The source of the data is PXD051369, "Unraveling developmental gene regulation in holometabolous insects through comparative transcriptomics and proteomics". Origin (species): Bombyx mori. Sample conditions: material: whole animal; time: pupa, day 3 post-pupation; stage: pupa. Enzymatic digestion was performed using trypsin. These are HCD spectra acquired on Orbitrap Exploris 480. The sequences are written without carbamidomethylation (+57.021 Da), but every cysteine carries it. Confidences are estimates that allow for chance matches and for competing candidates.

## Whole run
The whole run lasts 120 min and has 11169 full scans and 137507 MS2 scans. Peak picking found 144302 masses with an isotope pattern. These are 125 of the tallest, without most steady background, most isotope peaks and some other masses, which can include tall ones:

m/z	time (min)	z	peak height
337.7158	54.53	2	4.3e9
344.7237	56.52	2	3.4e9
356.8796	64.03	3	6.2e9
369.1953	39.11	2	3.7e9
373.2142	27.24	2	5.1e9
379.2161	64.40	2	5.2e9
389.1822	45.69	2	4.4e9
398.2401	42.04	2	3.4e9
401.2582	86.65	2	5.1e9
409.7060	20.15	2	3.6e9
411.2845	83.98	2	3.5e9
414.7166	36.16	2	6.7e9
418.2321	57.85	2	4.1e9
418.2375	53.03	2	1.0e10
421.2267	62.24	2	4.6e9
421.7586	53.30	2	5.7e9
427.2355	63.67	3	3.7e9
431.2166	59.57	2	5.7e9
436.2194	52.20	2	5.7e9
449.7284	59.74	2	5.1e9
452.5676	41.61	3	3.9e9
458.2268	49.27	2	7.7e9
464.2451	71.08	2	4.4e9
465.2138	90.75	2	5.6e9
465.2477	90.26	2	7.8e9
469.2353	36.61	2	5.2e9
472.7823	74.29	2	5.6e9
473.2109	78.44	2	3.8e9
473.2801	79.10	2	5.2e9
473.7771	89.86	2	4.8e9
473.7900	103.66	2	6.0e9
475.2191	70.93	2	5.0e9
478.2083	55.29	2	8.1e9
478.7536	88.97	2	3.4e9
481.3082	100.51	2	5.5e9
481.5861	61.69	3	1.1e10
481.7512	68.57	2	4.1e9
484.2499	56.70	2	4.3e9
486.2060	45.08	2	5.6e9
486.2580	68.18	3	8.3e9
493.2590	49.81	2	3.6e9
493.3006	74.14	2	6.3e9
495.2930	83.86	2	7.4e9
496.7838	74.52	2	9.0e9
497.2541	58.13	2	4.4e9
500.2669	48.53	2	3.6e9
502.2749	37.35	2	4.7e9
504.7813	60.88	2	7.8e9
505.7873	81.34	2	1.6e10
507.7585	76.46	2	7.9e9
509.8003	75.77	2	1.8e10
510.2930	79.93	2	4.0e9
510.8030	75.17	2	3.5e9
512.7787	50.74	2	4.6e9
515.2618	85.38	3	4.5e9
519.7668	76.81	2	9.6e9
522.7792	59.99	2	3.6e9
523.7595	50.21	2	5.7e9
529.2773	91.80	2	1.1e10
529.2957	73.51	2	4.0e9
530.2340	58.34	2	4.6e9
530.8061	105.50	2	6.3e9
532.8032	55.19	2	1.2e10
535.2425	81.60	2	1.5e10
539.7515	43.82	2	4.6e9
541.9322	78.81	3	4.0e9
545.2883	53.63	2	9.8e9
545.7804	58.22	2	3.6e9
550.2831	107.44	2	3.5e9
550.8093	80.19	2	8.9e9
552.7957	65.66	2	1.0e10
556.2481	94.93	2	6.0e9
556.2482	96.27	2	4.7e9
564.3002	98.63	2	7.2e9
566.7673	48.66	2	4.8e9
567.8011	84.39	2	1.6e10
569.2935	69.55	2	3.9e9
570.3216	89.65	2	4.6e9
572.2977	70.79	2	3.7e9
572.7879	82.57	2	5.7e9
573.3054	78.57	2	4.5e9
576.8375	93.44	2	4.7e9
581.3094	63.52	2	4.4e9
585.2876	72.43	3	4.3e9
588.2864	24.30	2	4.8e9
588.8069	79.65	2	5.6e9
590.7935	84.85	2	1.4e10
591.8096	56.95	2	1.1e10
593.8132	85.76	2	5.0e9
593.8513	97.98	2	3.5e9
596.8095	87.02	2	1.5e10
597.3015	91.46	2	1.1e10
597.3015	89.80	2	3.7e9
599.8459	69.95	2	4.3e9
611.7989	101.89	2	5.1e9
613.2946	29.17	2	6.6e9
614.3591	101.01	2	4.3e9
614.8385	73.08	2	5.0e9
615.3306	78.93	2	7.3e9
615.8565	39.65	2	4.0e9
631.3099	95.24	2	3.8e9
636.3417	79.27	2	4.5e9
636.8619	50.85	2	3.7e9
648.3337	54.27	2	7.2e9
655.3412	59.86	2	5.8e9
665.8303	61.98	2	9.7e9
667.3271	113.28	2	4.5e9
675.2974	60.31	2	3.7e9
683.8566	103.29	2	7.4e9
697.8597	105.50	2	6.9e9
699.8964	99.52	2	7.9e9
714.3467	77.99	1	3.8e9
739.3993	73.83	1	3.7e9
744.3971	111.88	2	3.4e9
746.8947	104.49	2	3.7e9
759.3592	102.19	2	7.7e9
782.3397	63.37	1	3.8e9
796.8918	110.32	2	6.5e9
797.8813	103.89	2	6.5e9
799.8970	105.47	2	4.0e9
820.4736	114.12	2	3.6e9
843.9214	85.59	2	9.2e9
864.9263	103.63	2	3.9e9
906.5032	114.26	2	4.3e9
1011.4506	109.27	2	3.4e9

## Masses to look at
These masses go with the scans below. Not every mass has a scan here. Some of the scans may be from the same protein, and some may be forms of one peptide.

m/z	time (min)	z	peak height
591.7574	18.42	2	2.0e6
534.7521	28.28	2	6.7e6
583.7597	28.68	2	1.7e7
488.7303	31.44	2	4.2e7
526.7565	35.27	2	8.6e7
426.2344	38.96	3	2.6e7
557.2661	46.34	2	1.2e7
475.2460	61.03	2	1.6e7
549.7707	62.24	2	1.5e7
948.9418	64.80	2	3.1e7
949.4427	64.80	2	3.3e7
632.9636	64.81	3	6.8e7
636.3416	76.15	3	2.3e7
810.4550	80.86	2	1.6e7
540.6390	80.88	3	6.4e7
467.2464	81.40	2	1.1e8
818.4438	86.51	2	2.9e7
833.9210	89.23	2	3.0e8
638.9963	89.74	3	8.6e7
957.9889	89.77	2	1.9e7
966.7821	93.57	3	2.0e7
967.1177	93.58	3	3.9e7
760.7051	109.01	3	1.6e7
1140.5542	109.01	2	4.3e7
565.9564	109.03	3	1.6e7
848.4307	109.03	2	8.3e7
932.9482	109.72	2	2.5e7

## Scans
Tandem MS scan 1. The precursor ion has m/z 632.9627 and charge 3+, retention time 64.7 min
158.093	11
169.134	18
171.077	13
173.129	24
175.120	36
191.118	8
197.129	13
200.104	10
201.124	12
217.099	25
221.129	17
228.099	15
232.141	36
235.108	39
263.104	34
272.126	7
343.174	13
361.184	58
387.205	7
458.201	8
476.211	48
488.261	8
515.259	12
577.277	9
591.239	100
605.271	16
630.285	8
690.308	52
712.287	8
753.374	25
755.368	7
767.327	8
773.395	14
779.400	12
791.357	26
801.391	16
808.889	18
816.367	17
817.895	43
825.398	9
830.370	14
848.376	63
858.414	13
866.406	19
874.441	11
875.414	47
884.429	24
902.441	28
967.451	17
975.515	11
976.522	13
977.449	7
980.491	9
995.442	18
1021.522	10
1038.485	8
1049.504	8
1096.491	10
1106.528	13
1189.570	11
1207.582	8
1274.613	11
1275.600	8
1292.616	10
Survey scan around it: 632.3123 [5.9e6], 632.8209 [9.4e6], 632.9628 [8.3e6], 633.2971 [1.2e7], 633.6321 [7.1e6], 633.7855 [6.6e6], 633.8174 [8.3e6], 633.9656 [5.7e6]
Proposed sequence: FDEGRPVTFGTVDDEGR
Conf.: 0.99
Fragment assignments: y1 +R (175.12); y2 +G (232.14); y3 +E (361.18); y4 +D (476.21); y5 +D (591.24); y6 +V (690.31); y7 +T (791.36); y8 +G (848.38); y9 +F (995.44); y10 +T (1096.49); y12 +PV (1292.62); y14++ +GR (753.37); y15++ +E (817.90); y16++ +D (875.41); b2 +FD (263.10); b5 +EGR (605.27); b7 +PV (801.39); b8 +T (902.44); b9 +F (1049.50); b10 +G (1106.53); b11 +T (1207.58); y1-NH3 (158.09); y3-H2O (343.17); y4-H2O (458.20); y8-H2O (830.37); y12-H2O (1274.61); y12-NH3 (1275.60); y15-H2O++ (808.89); y16-H2O++ (866.41); b8-H2O (884.43); b11-H2O (1189.57); a2 (235.11); a5 (577.28); a7 (773.40); a8 (874.44); PV-CO internal (169.13); VT-CO internal (173.13); PV internal (197.13); VT internal (201.12)

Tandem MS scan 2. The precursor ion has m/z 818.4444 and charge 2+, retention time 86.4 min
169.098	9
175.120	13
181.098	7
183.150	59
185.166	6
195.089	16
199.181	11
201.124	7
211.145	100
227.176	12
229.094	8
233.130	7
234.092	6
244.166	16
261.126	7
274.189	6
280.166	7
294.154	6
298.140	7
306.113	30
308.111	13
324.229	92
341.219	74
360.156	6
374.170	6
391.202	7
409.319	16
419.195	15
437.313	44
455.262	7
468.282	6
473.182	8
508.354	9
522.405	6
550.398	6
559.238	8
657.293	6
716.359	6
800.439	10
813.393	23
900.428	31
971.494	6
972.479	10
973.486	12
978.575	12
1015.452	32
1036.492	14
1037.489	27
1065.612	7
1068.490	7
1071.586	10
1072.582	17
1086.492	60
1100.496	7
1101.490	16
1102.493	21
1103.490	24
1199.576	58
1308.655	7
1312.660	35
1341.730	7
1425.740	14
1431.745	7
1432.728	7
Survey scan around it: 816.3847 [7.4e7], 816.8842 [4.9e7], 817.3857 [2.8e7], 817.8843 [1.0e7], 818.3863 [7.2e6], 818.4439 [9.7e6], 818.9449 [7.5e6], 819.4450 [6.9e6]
Proposed sequence: IPIILADSPCTNPPK
Conf.: 0.99
Fragment assignments: y2 +PK (244.17); y3 +P (341.22); y4 +N (455.26); y7 +PCT (813.39); y8 +S (900.43); y9 +D (1015.45); y10 +A (1086.49); y11 +L (1199.58); y12 +I (1312.66); y13 +I (1425.74); b2 +IP (211.15); b3 +I (324.23); b4 +I (437.31); b5 +L (550.40); y10-H2O (1068.49); a2 (183.15); a4 (409.32); a5 (522.41); II-CO internal (199.18); II internal (227.18); PCTN internal (473.18); PIILA internal (508.35)

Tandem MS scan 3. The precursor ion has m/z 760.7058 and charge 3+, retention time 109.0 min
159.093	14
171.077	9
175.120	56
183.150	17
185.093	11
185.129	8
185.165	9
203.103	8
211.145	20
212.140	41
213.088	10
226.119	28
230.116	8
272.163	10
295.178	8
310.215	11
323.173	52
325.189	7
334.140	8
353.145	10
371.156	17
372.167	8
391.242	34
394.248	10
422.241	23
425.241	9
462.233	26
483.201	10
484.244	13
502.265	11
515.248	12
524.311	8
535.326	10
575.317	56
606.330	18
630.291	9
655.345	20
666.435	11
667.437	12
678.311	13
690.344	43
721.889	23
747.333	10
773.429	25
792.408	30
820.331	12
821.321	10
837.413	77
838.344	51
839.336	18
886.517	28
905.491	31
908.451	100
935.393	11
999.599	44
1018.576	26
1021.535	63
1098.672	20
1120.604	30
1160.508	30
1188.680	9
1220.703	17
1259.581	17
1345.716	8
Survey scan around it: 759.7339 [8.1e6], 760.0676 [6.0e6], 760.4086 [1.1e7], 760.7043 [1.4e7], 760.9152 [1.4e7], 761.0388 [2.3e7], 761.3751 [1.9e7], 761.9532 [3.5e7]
Proposed sequence: IGDTQYCPPQVLAFDLATDR
Conf.: 0.99
Fragment assignments: y1 +R (175.12); y4 +ATD (462.23); y5 +L (575.32); y6 +D (690.34); y7 +F (837.41); y8 +A (908.45); y9 +L (1021.54); y10 +V (1120.60); y12 +PQ (1345.72); y13++ +P (721.89); b5 (515.25); b6 +Y (678.31); b7 +C (838.34); b8 +P (935.39); b10 +PQ (1160.51); b11 +V (1259.58); y9-H2O++ (502.27); b7-H2O (820.33); b7-NH3 (821.32); LA internal (185.13); PQ internal (226.12); TQ internal (230.12); PPQ internal (323.17); PQV internal (325.19); AFD internal (334.14); PPQV internal (422.24); CPPQ internal (483.20); PPQVL internal (535.33)
Likely co-fragmented peptide: ETTGLLLWSQPFK/2 at m/z 760.41, with y5 (606.33); y6 (792.41); y7 (905.49); y8 (1018.58); y10 (1188.68)

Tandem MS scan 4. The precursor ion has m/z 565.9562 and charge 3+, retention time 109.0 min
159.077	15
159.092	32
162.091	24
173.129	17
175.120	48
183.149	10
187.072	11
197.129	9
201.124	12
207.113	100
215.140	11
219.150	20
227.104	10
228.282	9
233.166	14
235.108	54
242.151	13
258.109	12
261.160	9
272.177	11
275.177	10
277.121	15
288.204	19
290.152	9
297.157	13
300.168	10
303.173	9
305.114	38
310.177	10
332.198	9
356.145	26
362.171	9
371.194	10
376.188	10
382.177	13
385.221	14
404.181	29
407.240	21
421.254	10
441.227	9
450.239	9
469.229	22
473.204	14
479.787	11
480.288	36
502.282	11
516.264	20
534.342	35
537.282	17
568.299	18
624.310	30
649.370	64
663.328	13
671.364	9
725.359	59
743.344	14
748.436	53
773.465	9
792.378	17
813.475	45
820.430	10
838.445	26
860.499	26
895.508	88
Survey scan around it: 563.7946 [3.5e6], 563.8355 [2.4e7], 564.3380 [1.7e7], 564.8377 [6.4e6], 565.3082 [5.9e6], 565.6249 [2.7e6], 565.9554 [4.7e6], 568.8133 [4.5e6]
Proposed sequence: GEQELWILTSSFQR as its M+2 isotope
Conf.: 0.90
Fragment assignments: y1 +R (175.12); y2 +Q (303.17); y3 +F (450.24); y4 +S (537.28); y5 +S (624.31); y6 +T (725.36); y7 +L (838.45); b2 +GE (187.07); b6 (743.34); y7-H2O (820.43); a2 (159.08); QEL internal (371.19); imm. W (159.09)

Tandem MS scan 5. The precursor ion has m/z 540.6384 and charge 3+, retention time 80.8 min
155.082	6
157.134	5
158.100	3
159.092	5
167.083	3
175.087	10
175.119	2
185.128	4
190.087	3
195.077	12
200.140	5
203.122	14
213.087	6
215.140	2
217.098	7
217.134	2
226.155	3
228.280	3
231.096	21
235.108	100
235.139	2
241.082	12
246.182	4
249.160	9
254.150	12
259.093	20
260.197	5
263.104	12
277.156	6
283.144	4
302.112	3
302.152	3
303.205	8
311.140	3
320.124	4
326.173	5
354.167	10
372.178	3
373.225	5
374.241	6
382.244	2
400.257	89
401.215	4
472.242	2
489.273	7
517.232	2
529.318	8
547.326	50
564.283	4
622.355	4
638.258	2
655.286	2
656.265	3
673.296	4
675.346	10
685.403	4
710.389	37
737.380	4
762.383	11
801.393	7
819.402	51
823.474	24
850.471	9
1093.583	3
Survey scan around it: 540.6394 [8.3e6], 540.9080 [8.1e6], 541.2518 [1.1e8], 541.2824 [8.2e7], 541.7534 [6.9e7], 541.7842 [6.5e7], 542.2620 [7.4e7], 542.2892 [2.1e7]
Proposed sequence: IAVDKETLQFASGLK
Conf.: 0.55
Other possibilities: QLTRMHRAPRPTR, probability 0.10; something else, probability 0.35
More than one peptide fits the precursor and some of the fragments.
Fragment assignments (first sequence): y2 +LK (260.20); y6 (622.36); y10 (1093.58); b2 +IA (185.13); a2 (157.13)
Likely co-fragmented peptide: EELYFPGVK/2 at m/z 541.28, with y2 (246.18); b2 (259.09); y3 (303.21); b3 (372.18); y4 (400.26); y5 (547.33); y6 (710.39); y7 (823.47)

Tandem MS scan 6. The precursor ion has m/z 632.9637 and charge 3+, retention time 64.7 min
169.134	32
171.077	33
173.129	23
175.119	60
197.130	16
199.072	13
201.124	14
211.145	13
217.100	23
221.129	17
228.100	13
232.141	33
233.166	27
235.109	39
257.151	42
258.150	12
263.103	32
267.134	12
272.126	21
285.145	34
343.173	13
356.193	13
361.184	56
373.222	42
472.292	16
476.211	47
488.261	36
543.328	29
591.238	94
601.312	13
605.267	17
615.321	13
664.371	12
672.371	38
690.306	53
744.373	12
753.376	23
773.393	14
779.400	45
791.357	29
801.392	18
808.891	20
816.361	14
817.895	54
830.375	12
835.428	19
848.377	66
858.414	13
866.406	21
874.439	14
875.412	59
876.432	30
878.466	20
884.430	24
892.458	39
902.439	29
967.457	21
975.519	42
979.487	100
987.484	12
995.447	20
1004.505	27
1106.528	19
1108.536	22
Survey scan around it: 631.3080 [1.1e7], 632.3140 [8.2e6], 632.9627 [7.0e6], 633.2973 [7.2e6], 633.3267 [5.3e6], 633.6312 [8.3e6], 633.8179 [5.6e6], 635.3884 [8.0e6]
Same precursor as scan 1 and at about the same time. Shared peaks include that scan's y5, y6, y7, y8, y9, y14++, y15++ and y16++.
Proposed sequence: FDEGRPVTFGTVDDEGR
Conf.: 0.99
Fragment assignments: y1 +R (175.12); y2 +G (232.14); y3 +E (361.18); y4 +D (476.21); y5 +D (591.24); y6 +V (690.31); y7 +T (791.36); y8 +G (848.38); y9 +F (995.45); y14++ (753.38); y15++ +E (817.90); y16++ +D (875.41); b2 +FD (263.10); b5 +EGR (605.27); b7 +PV (801.39); b8 +T (902.44); b10 +FG (1106.53); y3-H2O (343.17); y14-H2O++ (744.37); y15-H2O++ (808.89); y16-H2O++ (866.41); b8-H2O (884.43); a2 (235.11); a7 (773.39); a8 (874.44); PV-CO internal (169.13); VT-CO internal (173.13); PV internal (197.13); VT internal (201.12)

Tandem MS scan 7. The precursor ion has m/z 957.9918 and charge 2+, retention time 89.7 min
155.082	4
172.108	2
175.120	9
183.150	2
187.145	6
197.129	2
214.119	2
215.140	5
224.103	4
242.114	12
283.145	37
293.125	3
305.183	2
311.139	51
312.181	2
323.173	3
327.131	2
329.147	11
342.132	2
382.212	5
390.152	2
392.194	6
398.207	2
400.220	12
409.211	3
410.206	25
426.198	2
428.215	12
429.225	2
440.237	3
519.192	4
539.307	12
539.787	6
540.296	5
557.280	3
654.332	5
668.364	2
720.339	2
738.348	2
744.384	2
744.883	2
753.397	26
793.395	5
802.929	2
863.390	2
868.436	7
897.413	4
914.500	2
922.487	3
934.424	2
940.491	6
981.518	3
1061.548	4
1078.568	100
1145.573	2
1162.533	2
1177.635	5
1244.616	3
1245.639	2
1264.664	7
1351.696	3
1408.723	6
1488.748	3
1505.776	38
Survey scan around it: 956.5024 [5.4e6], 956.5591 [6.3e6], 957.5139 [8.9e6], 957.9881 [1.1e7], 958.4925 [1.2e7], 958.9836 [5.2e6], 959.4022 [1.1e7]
Proposed sequence: FYVPGSSVPIDVDVQHR
Conf.: 0.99
Fragment assignments: y1 +R (175.12); y2 +H (312.18); y3 +Q (440.24); y4 +V (539.31); y5 +D (654.33); y6 +V (753.40); y7 +D (868.44); y8 +I (981.52); y9 +P (1078.57); y9++ (539.79); y10 +V (1177.64); y11 +S (1264.66); y12 +S (1351.70); y13 +G (1408.72); y14 +P (1505.78); y15++ +V (802.93); b2 +FY (311.14); b3 +V (410.21); b7 (738.35); y9-NH3 (1061.55); y14-NH3 (1488.75); y14-H2O++ (744.38); y14-NH3++ (744.88); b2-H2O (293.13); b3-H2O (392.19); b7-H2O (720.34); a2 (283.15); a3 (382.21); PG internal (155.08); VP internal (197.13); PGS-H2O internal (224.10); PGS internal (242.11); PGSS internal (329.15); PGSSV internal (428.22)

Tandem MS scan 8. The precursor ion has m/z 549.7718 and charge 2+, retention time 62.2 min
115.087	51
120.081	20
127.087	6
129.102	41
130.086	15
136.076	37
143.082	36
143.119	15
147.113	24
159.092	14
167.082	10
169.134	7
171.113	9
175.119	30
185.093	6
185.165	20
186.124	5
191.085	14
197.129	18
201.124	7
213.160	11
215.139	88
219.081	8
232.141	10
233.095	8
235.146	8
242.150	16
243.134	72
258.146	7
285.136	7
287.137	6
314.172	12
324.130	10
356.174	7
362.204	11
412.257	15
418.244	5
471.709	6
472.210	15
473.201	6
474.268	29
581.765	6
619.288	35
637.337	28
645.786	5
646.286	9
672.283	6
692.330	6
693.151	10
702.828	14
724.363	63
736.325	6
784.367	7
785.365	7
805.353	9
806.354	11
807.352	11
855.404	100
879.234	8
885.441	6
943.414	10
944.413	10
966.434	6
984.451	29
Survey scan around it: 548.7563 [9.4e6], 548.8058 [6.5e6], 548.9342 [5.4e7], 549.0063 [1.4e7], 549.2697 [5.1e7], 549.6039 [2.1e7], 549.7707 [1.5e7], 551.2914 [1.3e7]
Proposed sequence: LEMSYGIER as its M+1 isotope
Conf.: 0.99
Fragment assignments: y1 +R (175.12); y4 +GIE (474.27); y5 +Y (637.34); y6 +S (724.36); y7 +M (855.40); y8 +E (984.45); b2 +LE (243.13); y2-NH3 (287.14); y8-H2O (966.43); a2 (215.14); GI-CO internal (143.12); GI internal (171.11); MS-CO internal (191.09); MS internal (219.08); imm. Y (136.08)

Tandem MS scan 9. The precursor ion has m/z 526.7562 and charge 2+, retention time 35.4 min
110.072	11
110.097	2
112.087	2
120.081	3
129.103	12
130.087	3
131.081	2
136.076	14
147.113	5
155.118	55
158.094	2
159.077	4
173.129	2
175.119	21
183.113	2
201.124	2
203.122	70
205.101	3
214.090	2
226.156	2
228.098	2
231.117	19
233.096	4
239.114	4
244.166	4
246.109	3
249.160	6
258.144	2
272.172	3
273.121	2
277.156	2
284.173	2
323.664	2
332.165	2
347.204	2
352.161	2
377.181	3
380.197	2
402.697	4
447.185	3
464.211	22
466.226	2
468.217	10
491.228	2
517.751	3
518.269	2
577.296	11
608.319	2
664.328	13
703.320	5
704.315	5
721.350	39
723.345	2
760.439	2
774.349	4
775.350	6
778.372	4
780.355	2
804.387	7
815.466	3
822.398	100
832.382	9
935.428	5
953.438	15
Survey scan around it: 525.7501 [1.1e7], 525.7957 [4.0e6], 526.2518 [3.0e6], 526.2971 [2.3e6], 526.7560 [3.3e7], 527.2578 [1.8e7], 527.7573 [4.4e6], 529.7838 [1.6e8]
Proposed sequence: VMTGSISSDR
Conf.: 0.99
Fragment assignments: y1 +R (175.12); y3 +SD (377.18); y4 +S (464.21); y5 +I (577.30); y6 +S (664.33); y7 +G (721.35); y8 +T (822.40); y9 +M (953.44); b2 +VM (231.12); b3 +T (332.17); y1-NH3 (158.09); y2-NH3 (273.12); y4-NH3 (447.19); y6-H2O++ (323.66); y8-H2O (804.39); y8-H2O++ (402.70); y9-H2O (935.43); y9-H2O++ (468.22); a2 (203.12); prec-H2O++ (517.75); TG-CO internal (131.08); TG internal (159.08); SI-CO internal (173.13); SI-H2O internal (183.11); SI internal (201.12); MT-CO internal (205.10); TGS-H2O internal (228.10); MT internal (233.10); TGS internal (246.11); GSI internal (258.14); imm. R-NH3 (112.09)

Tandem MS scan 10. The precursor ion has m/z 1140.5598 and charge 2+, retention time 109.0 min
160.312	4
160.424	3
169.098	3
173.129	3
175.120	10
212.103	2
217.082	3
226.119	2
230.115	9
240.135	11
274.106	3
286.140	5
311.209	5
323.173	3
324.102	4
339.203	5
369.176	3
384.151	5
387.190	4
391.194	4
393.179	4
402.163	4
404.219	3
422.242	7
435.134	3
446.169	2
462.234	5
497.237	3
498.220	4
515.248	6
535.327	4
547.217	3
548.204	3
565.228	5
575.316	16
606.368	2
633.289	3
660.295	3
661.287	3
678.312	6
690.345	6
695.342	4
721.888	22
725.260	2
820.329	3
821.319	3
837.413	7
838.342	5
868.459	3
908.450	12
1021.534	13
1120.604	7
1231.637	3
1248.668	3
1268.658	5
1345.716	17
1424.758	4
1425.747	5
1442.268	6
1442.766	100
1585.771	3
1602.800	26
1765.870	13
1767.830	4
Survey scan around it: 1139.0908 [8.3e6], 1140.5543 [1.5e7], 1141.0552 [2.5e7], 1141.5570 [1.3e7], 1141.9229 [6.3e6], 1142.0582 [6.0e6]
Same neutral mass as scan 3, in a different charge state and at about the same time. The peaks in common include scan 3's y5, y6, y7, y8, y9, y10, y12 and y13++.
Proposed sequence: IGDTQYCPPQVLAFDLATDR
Conf.: 0.90
Fragment assignments: y1 +R (175.12); y3 +TD (391.19); y4 +A (462.23); y5 +L (575.32); y6 +D (690.35); y7 +F (837.41); y8 +A (908.45); y9 +L (1021.53); y10 +V (1120.60); y11 +Q (1248.67); y12 +P (1345.72); y13 +P (1442.77); y13++ (721.89); y14 +C (1602.80); y15 +Y (1765.87); b3 +IGD (286.14); b4 +T (387.19); b5 +Q (515.25); b6 +Y (678.31); b7 +C (838.34); y11-NH3 (1231.64); y13-H2O (1424.76); y13-NH3 (1425.75); y14-NH3 (1585.77); b4-H2O (369.18); b5-H2O (497.24); b5-NH3 (498.22); b6-H2O (660.30); b6-NH3 (661.29); b7-H2O (820.33); b7-NH3 (821.32); TQ-H2O internal (212.10); DT internal (217.08); PQ internal (226.12); TQ internal (230.12); GDT internal (274.11); PPQ internal (323.17); YC internal (324.10); TQY internal (393.18); GDTQ internal (402.16); PPQV internal (422.24); PPQVL internal (535.33); PPQVLA internal (606.37)

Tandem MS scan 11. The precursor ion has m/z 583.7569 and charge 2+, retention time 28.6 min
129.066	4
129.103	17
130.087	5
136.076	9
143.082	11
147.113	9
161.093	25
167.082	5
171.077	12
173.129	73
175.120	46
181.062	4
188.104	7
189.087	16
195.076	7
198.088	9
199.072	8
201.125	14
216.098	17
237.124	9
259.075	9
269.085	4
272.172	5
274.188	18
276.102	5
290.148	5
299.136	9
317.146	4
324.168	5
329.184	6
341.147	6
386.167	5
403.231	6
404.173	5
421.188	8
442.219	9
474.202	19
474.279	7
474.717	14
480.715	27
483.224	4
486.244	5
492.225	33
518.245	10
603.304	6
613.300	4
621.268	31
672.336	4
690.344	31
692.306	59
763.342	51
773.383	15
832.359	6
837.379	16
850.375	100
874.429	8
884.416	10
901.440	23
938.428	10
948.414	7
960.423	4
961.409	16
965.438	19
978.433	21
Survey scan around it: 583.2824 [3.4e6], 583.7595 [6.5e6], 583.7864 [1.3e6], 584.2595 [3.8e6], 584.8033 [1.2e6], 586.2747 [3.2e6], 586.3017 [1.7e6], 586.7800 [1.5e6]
Proposed sequence: TSQSAAEAMDR
Conf.: 0.90
Fragment assignments: y1 +R (175.12); y2 +D (290.15); y3 +M (421.19); y4 +A (492.23); y5 +E (621.27); y6 +A (692.31); y7 +A (763.34); y8 +S (850.38); y9 +Q (978.43); b2 +TS (189.09); b3 +Q (317.15); y8-H2O (832.36); y9-H2O (960.42); y9-NH3 (961.41); y9-H2O++ (480.72); b2-H2O (171.08); b3-H2O (299.14); b4-H2O (386.17); a2 (161.09); AA internal (143.08); SQ-CO internal (188.10); SQ-H2O internal (198.09); SQ internal (216.10)
Likely co-fragmented peptide: TVQM[Oxidation]SEAEVR/2 at m/z 583.28, with b2 (201.13); y2 (274.19); b3 (329.18); y3 (403.23); y6 (690.34); y7 (837.38); y8 (965.44)

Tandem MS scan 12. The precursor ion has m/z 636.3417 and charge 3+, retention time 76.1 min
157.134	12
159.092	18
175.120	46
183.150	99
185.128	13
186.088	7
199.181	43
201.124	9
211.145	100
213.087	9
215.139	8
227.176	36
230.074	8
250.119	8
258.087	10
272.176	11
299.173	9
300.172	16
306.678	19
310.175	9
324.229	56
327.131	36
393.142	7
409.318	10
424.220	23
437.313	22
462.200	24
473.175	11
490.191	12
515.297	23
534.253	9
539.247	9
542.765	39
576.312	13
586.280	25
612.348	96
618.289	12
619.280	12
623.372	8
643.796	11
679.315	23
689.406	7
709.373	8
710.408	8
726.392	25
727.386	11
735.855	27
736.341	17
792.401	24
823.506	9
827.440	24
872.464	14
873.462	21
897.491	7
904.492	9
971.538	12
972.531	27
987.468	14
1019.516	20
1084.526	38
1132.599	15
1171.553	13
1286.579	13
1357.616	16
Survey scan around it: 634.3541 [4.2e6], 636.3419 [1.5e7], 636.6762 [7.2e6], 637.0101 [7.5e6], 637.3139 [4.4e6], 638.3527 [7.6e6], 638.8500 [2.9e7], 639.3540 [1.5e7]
Relative to scan 2, the neutral mass is about 271.13 Da heavier. Recurring here: scan 2's b2, b3 and b4. Shifted by that mass: that scan's y2 to 515.30 (y4 here), y3 to 612.35 (y5 here), y4 to 726.39 (y6 here), y7 to 1084.53 (y9 here), y8 to 1171.55 (y10 here).
Proposed sequence: IPIILADSPCTNPPKDR
Conf.: 0.99
Fragment assignments: y1 +R (175.12); y4 +PKD (515.30); y5 +P (612.35); y5++ (306.68); y6 +N (726.39); y7 +T (827.44); y8 +C (987.47); y9 +P (1084.53); y9++ (542.77); y10 +S (1171.55); y10++ (586.28); y11 +D (1286.58); y11++ (643.80); y12 +A (1357.62); y12++ (679.32); y13++ +L (735.86); y14++ +I (792.40); b2 +IP (211.15); b3 +I (324.23); b4 +I (437.31); y9-NH3++ (534.25); a2 (183.15); a4 (409.32); LA-CO internal (157.13); LA internal (185.13); II-CO internal (199.18); II internal (227.18)

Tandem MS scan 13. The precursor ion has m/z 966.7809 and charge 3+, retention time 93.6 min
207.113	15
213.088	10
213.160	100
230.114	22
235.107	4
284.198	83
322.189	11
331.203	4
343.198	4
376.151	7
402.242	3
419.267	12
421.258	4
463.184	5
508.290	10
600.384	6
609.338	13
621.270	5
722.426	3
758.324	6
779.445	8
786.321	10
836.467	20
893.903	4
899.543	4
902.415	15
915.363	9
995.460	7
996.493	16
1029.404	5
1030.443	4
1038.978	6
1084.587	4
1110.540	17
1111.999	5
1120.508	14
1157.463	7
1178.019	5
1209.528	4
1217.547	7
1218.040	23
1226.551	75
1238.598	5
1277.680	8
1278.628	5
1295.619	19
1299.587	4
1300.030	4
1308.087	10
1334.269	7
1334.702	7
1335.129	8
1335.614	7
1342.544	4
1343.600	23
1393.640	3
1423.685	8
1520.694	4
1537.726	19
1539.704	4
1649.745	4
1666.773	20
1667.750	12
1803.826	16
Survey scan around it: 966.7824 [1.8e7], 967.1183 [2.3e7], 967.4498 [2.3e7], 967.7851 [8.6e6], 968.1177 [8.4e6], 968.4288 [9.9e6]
Proposed sequence: IVAYPDYSWHENQGQNCGGLTSVFR
Conf.: 0.99
Fragment assignments: y2 +FR (322.19); y3 +V (421.26); y4 +S (508.29); y5 +T (609.34); y6 +L (722.43); y7 +G (779.45); y8 +G (836.47); y9 +C (996.49); y10 +N (1110.54); y11 +Q (1238.60); y12 +G (1295.62); y13 +Q (1423.69); y14 +N (1537.73); y15 +E (1666.77); y16 +H (1803.83); y16++ (902.42); y17++ +W (995.46); y18++ +S (1038.98); y19++ +Y (1120.51); y20++ +D (1178.02); y21++ +P (1226.55); y22++ +Y (1308.09); y23++ +A (1343.60); b2 +IV (213.16); b3 +A (284.20); y14-NH3 (1520.69); y15-NH3 (1649.75); y16-NH3++ (893.90); y19-NH3++ (1112.00); y21-H2O++ (1217.55); y21-NH3++ (1218.04); AY-CO internal (207.11); PD internal (213.09); AY internal (235.11); YPD internal (376.15); PDYS internal (463.18); PDYSWH internal (786.32)

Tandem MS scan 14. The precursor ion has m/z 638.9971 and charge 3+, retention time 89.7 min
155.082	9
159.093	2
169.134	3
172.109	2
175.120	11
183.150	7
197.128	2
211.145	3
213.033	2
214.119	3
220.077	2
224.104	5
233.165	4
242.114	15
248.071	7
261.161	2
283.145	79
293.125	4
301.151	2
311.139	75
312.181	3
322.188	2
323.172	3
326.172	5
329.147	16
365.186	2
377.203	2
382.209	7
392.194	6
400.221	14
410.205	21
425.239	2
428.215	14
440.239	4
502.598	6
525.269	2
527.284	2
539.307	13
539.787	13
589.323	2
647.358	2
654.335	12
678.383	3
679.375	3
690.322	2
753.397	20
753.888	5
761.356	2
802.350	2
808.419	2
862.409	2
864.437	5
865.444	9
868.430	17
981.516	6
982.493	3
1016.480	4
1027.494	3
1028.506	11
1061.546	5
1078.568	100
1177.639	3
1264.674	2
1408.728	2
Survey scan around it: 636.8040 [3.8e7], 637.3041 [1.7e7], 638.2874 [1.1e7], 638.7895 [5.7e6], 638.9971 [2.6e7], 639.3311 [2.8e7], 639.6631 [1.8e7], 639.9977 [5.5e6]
Same neutral mass as scan 7, in a different charge state and at about the same time. Shared peaks include scan 7's y6, y7, y8, y9, y9++, y10, y11 and y13.
Proposed sequence: FYVPGSSVPIDVDVQHR
Conf.: 0.99
Fragment assignments: y1 +R (175.12); y2 +H (312.18); y3 +Q (440.24); y4 +V (539.31); y5 +D (654.34); y6 +V (753.40); y6++ (377.20); y7 +D (868.43); y8 +I (981.52); y9 +P (1078.57); y9++ (539.79); y10 +V (1177.64); y10++ (589.32); y11 +S (1264.67); y13 +GS (1408.73); y14+++ +P (502.60); b2 +FY (311.14); b3 +V (410.21); y9-NH3 (1061.55); b2-H2O (293.13); b3-H2O (392.19); a2 (283.15); a3 (382.21); PG internal (155.08); VP-CO internal (169.13); PI-CO internal (183.15); VP internal (197.13); PI internal (211.15); PGS-H2O internal (224.10); PGS internal (242.11); PID internal (326.17); PGSS internal (329.15); VPID internal (425.24); PGSSV internal (428.22); PGSSVP internal (525.27)

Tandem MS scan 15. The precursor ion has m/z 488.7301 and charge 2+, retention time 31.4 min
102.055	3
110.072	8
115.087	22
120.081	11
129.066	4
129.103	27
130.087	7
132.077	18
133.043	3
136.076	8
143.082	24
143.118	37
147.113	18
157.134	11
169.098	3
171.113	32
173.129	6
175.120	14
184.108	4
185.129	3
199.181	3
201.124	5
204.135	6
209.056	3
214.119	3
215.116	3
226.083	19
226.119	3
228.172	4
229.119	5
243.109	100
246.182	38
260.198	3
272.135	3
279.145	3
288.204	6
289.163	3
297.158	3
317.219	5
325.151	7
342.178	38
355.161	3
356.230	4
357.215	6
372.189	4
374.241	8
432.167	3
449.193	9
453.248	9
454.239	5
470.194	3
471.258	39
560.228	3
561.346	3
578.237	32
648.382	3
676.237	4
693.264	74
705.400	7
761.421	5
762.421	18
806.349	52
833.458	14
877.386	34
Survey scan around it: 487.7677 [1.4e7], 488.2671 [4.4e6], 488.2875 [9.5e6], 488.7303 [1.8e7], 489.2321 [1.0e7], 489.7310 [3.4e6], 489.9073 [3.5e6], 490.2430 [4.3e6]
Proposed sequence: VAIDECNR
Conf.: 0.99
Fragment assignments: y1 +R (175.12); y2 +N (289.16); y3 +C (449.19); y4 +E (578.24); y5 +D (693.26); y6 +I (806.35); y7 +A (877.39); b2 +VA (171.11); y2-NH3 (272.14); y3-NH3 (432.17); y4-H2O (560.23); y5-NH3 (676.24); a2 (143.12); imm. E (102.06); imm. C(cam) (133.04)

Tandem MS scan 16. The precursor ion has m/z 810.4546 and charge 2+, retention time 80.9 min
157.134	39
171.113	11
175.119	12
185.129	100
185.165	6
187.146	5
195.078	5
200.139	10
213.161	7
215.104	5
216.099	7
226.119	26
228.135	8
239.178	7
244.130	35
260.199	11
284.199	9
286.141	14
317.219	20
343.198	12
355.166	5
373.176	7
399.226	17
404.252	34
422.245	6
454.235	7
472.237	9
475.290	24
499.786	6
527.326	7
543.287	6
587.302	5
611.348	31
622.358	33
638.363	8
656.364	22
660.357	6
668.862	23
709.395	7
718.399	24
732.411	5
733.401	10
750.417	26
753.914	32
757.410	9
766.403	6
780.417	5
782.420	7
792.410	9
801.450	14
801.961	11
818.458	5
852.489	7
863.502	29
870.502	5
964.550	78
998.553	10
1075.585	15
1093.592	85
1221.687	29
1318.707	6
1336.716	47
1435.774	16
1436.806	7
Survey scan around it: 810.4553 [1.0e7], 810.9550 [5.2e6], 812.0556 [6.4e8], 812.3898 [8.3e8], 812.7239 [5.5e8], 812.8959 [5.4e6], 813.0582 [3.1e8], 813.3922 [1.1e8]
Proposed sequence: IAVDKETLQFASGLK
Conf.: 0.99
Fragment assignments: y2 +LK (260.20); y3 +G (317.22); y4 +S (404.25); y5 +A (475.29); y6 +F (622.36); y7 +Q (750.42); y8 +L (863.50); y9 +T (964.55); y10 +E (1093.59); y11 +K (1221.69); y11++ (611.35); y12 +D (1336.72); y12++ (668.86); y13 +V (1435.77); y13++ (718.40); y14++ +A (753.91); b2 +IA (185.13); b3 +V (284.20); b4 +D (399.23); b5 +K (527.33); b6 +E (656.36); b7 +T (757.41); b8 +L (870.50); b9 +Q (998.55); b9++ (499.79); y7-H2O (732.41); y10-H2O (1075.59); y12-H2O (1318.71); y13-H2O++ (709.40); b8-H2O (852.49); a2 (157.13); prec-H2O++ (801.45); AV internal (171.11); VD internal (215.10); ASG internal (216.10); DK internal (244.13); AVD internal (286.14); VDK internal (343.20); DKE internal (373.18)

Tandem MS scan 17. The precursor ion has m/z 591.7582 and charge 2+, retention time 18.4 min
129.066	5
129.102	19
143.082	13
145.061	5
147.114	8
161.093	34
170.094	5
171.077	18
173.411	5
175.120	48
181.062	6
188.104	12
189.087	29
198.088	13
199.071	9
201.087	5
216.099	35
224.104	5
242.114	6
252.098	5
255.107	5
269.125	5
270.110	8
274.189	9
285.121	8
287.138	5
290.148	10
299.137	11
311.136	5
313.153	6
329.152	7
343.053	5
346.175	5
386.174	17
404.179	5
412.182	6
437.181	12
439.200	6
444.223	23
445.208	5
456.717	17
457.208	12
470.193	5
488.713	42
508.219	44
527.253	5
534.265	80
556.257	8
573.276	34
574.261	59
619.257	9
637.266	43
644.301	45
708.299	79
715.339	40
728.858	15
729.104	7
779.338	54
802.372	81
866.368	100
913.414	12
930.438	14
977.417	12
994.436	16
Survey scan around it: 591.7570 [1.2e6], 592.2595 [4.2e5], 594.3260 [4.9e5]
Relative to scan 11, this peptide measures about 16.00 Da heavier. The peaks in common include scan 11's b2, y1 and y2. Moved by the same mass: scan 11's y3 to 437.18, y4 to 508.22, y5 to 637.27, y6 to 708.30, y7 to 779.34.
Proposed sequence: TSQSAAEAM[Oxidation]DR
Conf.: 0.99
Fragment assignments: y1 +R (175.12); y2 +D (290.15); y3 +M[Oxidation] (437.18); y4 +A (508.22); y5 +E (637.27); y6 +A (708.30); y7 +A (779.34); y8 +S (866.37); y9 +Q (994.44); b2 +TS (189.09); b4 +QS (404.18); y4-CH4SO (444.22); y5-H2O (619.26); y6-CH4SO (644.30); y7-CH4SO (715.34); y8-CH4SO (802.37); y9-NH3 (977.42); y9-H2O++ (488.71); b2-H2O (171.08); b3-H2O (299.14); b4-H2O (386.17); b5-H2O (457.21); a2 (161.09); AA internal (143.08); SQ-CO internal (188.10); SQ-H2O internal (198.09); AE internal (201.09); SQ internal (216.10); QSA-H2O internal (269.13); QSA internal (287.14)

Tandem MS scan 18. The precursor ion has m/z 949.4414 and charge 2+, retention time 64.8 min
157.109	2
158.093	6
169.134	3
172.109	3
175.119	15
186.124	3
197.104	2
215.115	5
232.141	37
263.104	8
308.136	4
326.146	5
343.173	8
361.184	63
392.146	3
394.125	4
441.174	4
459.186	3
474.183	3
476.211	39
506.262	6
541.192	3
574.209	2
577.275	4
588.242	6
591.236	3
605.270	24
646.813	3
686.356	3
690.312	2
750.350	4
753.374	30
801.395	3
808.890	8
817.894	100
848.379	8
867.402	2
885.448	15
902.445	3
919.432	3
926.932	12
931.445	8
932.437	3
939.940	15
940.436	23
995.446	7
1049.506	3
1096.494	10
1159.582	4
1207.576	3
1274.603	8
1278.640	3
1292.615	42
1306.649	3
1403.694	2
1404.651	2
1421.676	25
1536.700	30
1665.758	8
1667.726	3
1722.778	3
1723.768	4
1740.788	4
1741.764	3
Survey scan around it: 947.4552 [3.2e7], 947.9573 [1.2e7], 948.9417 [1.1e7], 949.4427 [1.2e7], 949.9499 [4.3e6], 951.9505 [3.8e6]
Proposed sequence: FDEGRPVTFGTVDDEGR as its M+1 isotope
Conf.: 0.99
Fragment assignments: y1 +R (175.12); y2 +G (232.14); y3 +E (361.18); y4 +D (476.21); y5 +D (591.24); y6 +V (690.31); y8 +GT (848.38); y9 +F (995.45); y10 +T (1096.49); y12 +PV (1292.62); y12++ (646.81); y14++ +GR (753.37); y15++ +E (817.89); b2 +FD (263.10); b3 +E (392.15); b5 +GR (605.27); b7 +PV (801.40); b8 +T (902.45); b9 +F (1049.51); b11 +GT (1207.58); b12 +V (1306.65); b13 +D (1421.68); b14 +D (1536.70); b15 +E (1665.76); b16 +G (1722.78); y1-H2O (157.11); y1-NH3 (158.09); y2-NH3 (215.12); y3-H2O (343.17); y4-NH3 (459.19); y5-NH3 (574.21); y12-H2O (1274.60); y15-H2O++ (808.89); b5-NH3 (588.24); b13-NH3 (1404.65); a5 (577.28); prec-H2O++ (939.94); prec-NH3++ (940.44); b16 isotope (1723.77)

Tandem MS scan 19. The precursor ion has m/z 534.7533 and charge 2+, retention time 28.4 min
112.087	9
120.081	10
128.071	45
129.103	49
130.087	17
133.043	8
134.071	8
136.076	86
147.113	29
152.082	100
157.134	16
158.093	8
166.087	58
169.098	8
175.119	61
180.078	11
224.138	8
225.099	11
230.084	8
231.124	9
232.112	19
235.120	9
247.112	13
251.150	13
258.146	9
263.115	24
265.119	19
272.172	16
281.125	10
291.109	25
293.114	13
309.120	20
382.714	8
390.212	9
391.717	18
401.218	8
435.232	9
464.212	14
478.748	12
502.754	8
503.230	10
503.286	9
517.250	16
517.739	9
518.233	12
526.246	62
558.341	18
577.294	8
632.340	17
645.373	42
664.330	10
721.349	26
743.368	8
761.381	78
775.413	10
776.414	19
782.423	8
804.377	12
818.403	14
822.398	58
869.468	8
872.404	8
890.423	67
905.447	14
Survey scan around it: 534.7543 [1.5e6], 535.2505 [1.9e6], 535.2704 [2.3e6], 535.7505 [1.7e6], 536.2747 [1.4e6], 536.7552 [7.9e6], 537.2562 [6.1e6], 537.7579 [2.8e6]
Relative to scan 9, this peptide measures about 15.99 Da heavier. The peaks in common include scan 9's y1, y4, y5, y6, y7 and y8. Moved by the same mass: that scan's b2 to 247.11.
Proposed sequence: VM[Oxidation]TGSISSDR
Conf.: 0.99
Fragment assignments: y1 +R (175.12); y4 +SSD (464.21); y5 +I (577.29); y6 +S (664.33); y7 +G (721.35); y8 +T (822.40); b2 +VM[Oxidation] (247.11); y1-NH3 (158.09); prec-CH4SO++ (502.75); prec-NH3++ (526.25); imm. R-NH3 (112.09)

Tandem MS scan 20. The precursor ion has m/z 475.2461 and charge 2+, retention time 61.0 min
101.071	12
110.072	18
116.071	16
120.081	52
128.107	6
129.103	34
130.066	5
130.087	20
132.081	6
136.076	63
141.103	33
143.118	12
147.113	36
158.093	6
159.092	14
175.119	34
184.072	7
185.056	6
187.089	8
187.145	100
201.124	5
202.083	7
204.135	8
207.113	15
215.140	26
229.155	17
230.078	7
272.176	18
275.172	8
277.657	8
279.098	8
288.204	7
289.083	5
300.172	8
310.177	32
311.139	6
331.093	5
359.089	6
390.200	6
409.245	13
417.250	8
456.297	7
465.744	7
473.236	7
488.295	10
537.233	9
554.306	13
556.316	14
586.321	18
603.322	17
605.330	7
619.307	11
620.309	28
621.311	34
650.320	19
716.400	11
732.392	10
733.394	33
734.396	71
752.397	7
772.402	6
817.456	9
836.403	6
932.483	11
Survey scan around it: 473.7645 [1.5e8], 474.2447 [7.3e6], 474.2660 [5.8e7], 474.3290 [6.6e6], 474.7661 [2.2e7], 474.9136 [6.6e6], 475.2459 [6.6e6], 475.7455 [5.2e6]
Proposed sequence: LWIM[Oxidation]DAGK
Conf.: 0.90
Fragment assignments: y1 +K (147.11); y2 +G (204.14); y3 +A (275.17); y4 +D (390.20); y5 +M[Oxidation] (537.23); y6 +I (650.32); y7 +W (836.40); b2 +LW (300.17); y1-H2O (129.10); y1-NH3 (130.09); y4-NH3++ (187.09); y5-CH4SO (473.24); y6-CH4SO (586.32); y7-CH4SO (772.40); a2 (272.18); imm. W (159.09)

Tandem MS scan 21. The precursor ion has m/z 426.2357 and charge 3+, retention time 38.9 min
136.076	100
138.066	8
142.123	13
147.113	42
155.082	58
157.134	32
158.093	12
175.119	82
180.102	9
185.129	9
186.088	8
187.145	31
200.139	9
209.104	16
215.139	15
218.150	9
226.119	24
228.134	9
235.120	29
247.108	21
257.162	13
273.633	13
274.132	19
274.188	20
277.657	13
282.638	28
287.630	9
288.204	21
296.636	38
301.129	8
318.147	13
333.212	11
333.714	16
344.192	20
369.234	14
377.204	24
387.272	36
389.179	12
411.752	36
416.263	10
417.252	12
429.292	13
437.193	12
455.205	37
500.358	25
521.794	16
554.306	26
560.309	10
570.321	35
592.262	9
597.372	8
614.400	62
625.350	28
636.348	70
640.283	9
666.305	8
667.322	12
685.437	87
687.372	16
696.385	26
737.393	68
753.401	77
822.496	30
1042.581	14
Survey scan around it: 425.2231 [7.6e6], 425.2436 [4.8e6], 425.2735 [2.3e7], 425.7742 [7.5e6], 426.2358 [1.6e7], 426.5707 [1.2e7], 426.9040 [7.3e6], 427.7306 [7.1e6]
Proposed sequence: HPGYHANIIVR
Conf.: 0.99
Fragment assignments: y1 +R (175.12); y2 +V (274.19); y3 +I (387.27); y4 +I (500.36); y5 +N (614.40); y6 +A (685.44); y7 +H (822.50); y7++ (411.75); y9 +GY (1042.58); y9++ (521.79); y10++ +P (570.32); b2 +HP (235.12); b4 +GY (455.21); b5 +H (592.26); b5++ (296.64); b7++ +AN (389.18); y1-NH3 (158.09); y2-NH3 (257.16); y5-NH3 (597.37); b3-H2O (274.13); b4-H2O (437.19); b5-H2O++ (287.63); PG internal (155.08); AN internal (186.09); NI-CO internal (200.14); HA internal (209.10); NI internal (228.13); YH internal (301.13); PGY internal (318.15); PGYHAN internal (640.28); imm. Y (136.08)

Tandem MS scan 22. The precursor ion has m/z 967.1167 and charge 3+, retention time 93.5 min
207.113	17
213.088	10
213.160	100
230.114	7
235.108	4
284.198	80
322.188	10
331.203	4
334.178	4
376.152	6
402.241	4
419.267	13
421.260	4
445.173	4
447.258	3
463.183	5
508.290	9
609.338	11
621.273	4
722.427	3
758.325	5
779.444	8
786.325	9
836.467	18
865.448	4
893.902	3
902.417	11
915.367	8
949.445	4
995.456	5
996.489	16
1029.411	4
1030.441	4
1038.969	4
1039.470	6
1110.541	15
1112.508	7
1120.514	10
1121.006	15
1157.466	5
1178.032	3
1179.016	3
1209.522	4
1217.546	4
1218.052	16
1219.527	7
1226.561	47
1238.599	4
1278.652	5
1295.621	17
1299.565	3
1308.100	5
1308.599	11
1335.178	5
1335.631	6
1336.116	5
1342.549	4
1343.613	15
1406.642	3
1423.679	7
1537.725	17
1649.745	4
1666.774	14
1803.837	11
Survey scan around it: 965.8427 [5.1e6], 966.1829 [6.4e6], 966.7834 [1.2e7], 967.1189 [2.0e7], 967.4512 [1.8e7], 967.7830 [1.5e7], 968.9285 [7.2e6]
Proposed sequence: IVAYPDYSWHENQGQNCGGLTSVFR as its M+1 isotope
Conf.: 0.99
Fragment assignments: y2 +FR (322.19); y3 +V (421.26); y4 +S (508.29); y5 +T (609.34); y6 +L (722.43); y7 +G (779.44); y8 +G (836.47); y9 +C (996.49); y10 +N (1110.54); y11 +Q (1238.60); y12 +G (1295.62); y13 +Q (1423.68); y14 +N (1537.73); y15 +E (1666.77); y16 +H (1803.84); y16++ (902.42); y17++ +W (995.46); y18++ +S (1038.97); y19++ +Y (1120.51); b2 +IV (213.16); b3 +A (284.20); b4 +Y (447.26); y13-NH3 (1406.64); y15-NH3 (1649.75); y16-NH3++ (893.90); y21-H2O++ (1217.55); y22-NH3++ (1299.57); a4 (419.27); AY-CO internal (207.11); PD internal (213.09); AY internal (235.11); VAY internal (334.18); YPD internal (376.15); PDYS internal (463.18); PDYSWH internal (786.33); y18++ isotope (1039.47); y19++ isotope (1121.01); y21-H2O++ isotope (1218.05)

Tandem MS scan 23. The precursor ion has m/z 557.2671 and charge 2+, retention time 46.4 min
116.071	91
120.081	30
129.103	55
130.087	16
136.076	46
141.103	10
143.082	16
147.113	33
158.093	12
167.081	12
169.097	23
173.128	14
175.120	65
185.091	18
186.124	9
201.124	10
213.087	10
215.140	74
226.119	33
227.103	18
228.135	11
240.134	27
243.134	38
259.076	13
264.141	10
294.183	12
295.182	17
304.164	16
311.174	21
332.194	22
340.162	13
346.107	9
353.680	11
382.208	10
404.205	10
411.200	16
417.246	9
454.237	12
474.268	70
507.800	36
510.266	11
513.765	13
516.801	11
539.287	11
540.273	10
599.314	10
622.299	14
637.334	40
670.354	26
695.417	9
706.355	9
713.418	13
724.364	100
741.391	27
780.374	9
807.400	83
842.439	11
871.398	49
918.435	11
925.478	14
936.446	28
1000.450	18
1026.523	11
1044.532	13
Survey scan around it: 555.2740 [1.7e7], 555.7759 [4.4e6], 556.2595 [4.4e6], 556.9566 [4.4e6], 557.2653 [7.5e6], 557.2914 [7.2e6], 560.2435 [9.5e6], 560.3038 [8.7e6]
Proposed sequence: LEM[Oxidation]SYGIER
Conf.: 0.99
Fragment assignments: y1 +R (175.12); y2 +E (304.16); y3 +I (417.25); y4 +G (474.27); y5 +Y (637.33); y6 +S (724.36); y7 +M[Oxidation] (871.40); y8 +E (1000.45); b2 +LE (243.13); y1-NH3 (158.09); y6-H2O (706.36); y6-H2O++ (353.68); y7-CH4SO (807.40); y8-CH4SO (936.45); a2 (215.14); imm. Y (136.08)

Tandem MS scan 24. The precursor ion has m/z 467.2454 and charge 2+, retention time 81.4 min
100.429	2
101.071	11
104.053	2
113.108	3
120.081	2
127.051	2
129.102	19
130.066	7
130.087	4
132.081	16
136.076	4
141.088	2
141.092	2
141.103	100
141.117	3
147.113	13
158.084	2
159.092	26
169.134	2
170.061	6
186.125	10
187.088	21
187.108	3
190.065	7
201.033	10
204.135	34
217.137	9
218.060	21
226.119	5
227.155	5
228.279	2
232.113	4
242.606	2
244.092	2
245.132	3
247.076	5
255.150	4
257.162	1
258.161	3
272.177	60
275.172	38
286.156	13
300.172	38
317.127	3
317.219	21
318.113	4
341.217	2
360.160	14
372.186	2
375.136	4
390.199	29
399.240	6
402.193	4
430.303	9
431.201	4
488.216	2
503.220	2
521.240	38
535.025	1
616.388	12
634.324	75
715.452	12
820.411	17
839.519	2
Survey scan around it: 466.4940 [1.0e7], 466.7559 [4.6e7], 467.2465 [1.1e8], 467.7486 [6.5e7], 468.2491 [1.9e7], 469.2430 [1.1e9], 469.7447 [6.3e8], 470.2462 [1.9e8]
Compared with scan 20, this peptide measures about 16.00 Da lighter. The peaks in common include scan 20's b2, y1, y2, y3 and y4. Moved by the same mass: that scan's y5 to 521.24, y6 to 634.32, y7 to 820.41.
Proposed sequence: LWIMDAGK
Conf.: 0.99
Fragment assignments: y1 +K (147.11); y2 +G (204.14); y3 +A (275.17); y4 +D (390.20); y5 +M (521.24); y6 +I (634.32); y7 +W (820.41); b2 +LW (300.17); y1-H2O (129.10); y1-NH3 (130.09); y2-H2O (186.13); y2-NH3 (187.11); y3-H2O (257.16); y4-H2O (372.19); y4-NH3++ (187.09); y7-NH3++ (402.19); a2 (272.18); IM-CO internal (217.14); DAG internal (244.09); IM internal (245.13); MD internal (247.08); MDA internal (318.11); IMD internal (360.16); MDAG internal (375.14); imm. M (104.05); imm. W (159.09)

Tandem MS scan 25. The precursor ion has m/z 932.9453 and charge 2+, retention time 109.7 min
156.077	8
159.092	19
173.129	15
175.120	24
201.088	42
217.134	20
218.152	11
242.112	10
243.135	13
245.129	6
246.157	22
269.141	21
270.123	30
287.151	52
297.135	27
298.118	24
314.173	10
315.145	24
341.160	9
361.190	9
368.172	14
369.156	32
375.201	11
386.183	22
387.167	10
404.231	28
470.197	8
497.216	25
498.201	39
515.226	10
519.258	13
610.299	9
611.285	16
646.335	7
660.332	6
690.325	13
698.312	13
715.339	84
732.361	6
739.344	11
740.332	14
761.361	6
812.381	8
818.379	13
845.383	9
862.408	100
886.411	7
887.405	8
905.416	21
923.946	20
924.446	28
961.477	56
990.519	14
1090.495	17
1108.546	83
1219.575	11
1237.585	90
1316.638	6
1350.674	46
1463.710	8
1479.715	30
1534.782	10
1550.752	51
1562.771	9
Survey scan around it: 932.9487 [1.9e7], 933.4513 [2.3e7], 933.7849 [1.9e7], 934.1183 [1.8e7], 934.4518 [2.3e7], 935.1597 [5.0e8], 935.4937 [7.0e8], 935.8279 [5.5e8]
Proposed sequence: QWAELEFVFPNEEAR
Conf.: 0.99
Fragment assignments: y1 +R (175.12); y2 +A (246.16); y3 +E (375.20); y6 +PNE (715.34); y7 +F (862.41); y8 +V (961.48); y9 +F (1108.55); y10 +E (1237.59); y11 +L (1350.67); y12 +E (1479.72); y13 +A (1550.75); b2 +QW (315.15); b3 +A (386.18); b4 +E (515.23); y6-NH3 (698.31); y7-NH3 (845.38); y10-H2O (1219.58); b2-H2O (297.14); b2-NH3 (298.12); b3-H2O (368.17); b3-NH3 (369.16); b4-H2O (497.22); b4-NH3 (498.20); b5-H2O (610.30); b5-NH3 (611.29); b6-H2O (739.34); b6-NH3 (740.33); b7-H2O (886.41); a2 (287.15); prec-H2O++ (923.95); AE internal (201.09); FP-CO internal (217.13); EL internal (243.14); FP internal (245.13); AEL internal (314.17); WAE internal (387.17); imm. W (159.09); prec-H2O++ isotope (924.45)

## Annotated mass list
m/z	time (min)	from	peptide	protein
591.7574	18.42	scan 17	TSQSAAEAM[Oxidation]DR	Yellow-d (A0A8R2C5V1)
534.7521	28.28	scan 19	VM[Oxidation]TGSISSDR	Yellow-d (A0A8R2C5V1)
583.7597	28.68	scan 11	TSQSAAEAMDR	Yellow-d (A0A8R2C5V1)
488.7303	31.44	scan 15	VAIDECNR	Yellow-d (A0A8R2C5V1)
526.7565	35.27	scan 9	VMTGSISSDR	Yellow-d (A0A8R2C5V1)
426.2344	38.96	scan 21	HPGYHANIIVR	Yellow-d (A0A8R2C5V1)
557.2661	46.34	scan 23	LEM[Oxidation]SYGIER	Yellow-d (A0A8R2C5V1)
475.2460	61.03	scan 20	LWIM[Oxidation]DAGK	Yellow-d (A0A8R2C5V1)
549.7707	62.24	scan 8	LEMSYGIER as its M+1 isotope	Yellow-d (A0A8R2C5V1)
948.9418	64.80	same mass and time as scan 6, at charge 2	FDEGRPVTFGTVDDEGR	Yellow-d (A0A8R2C5V1)
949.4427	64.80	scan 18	FDEGRPVTFGTVDDEGR as its M+1 isotope	Yellow-d (A0A8R2C5V1)
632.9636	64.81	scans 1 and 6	FDEGRPVTFGTVDDEGR	Yellow-d (A0A8R2C5V1)
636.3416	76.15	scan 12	IPIILADSPCTNPPKDR	Yellow-d (A0A8R2C5V1)
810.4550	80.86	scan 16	IAVDKETLQFASGLK	Yellow-d (A0A8R2C5V1)
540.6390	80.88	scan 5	IAVDKETLQFASGLK (uncertain)	Yellow-d (A0A8R2C5V1), if the peptide is right
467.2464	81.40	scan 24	LWIMDAGK	Yellow-d (A0A8R2C5V1)
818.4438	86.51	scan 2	IPIILADSPCTNPPK	Yellow-d (A0A8R2C5V1)
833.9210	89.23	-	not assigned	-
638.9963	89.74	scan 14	FYVPGSSVPIDVDVQHR	Yellow-d (A0A8R2C5V1)
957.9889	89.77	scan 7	FYVPGSSVPIDVDVQHR	Yellow-d (A0A8R2C5V1)
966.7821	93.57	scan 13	IVAYPDYSWHENQGQNCGGLTSVFR	Yellow-d (A0A8R2C5V1)
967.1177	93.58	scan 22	IVAYPDYSWHENQGQNCGGLTSVFR as its M+1 isotope	Yellow-d (A0A8R2C5V1)
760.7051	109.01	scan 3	IGDTQYCPPQVLAFDLATDR	Yellow-d (A0A8R2C5V1)
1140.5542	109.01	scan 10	IGDTQYCPPQVLAFDLATDR	Yellow-d (A0A8R2C5V1)
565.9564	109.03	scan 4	GEQELWILTSSFQR as its M+2 isotope	Yellow-d (A0A8R2C5V1)
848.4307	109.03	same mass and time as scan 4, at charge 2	GEQELWILTSSFQR as its M+2 isotope	Yellow-d (A0A8R2C5V1)
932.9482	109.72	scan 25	QWAELEFVFPNEEAR	Yellow-d (A0A8R2C5V1)

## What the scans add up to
- Scans 1, 2, 3, 4, 6, 7, 8, 9, 10, 11, 12, 13, 14, 15, 16, 17, 18, 19, 20, 21, 22, 23, 24 and 25: 15 peptides of Yellow-d (692999, A0A8R2C5V1). These scans cover residues 28-36, 62-76, 84-100, 114-191, 337-347, 378-392, 399-422 and 432-459 of its 475 residues. Scan 5 may belong here too.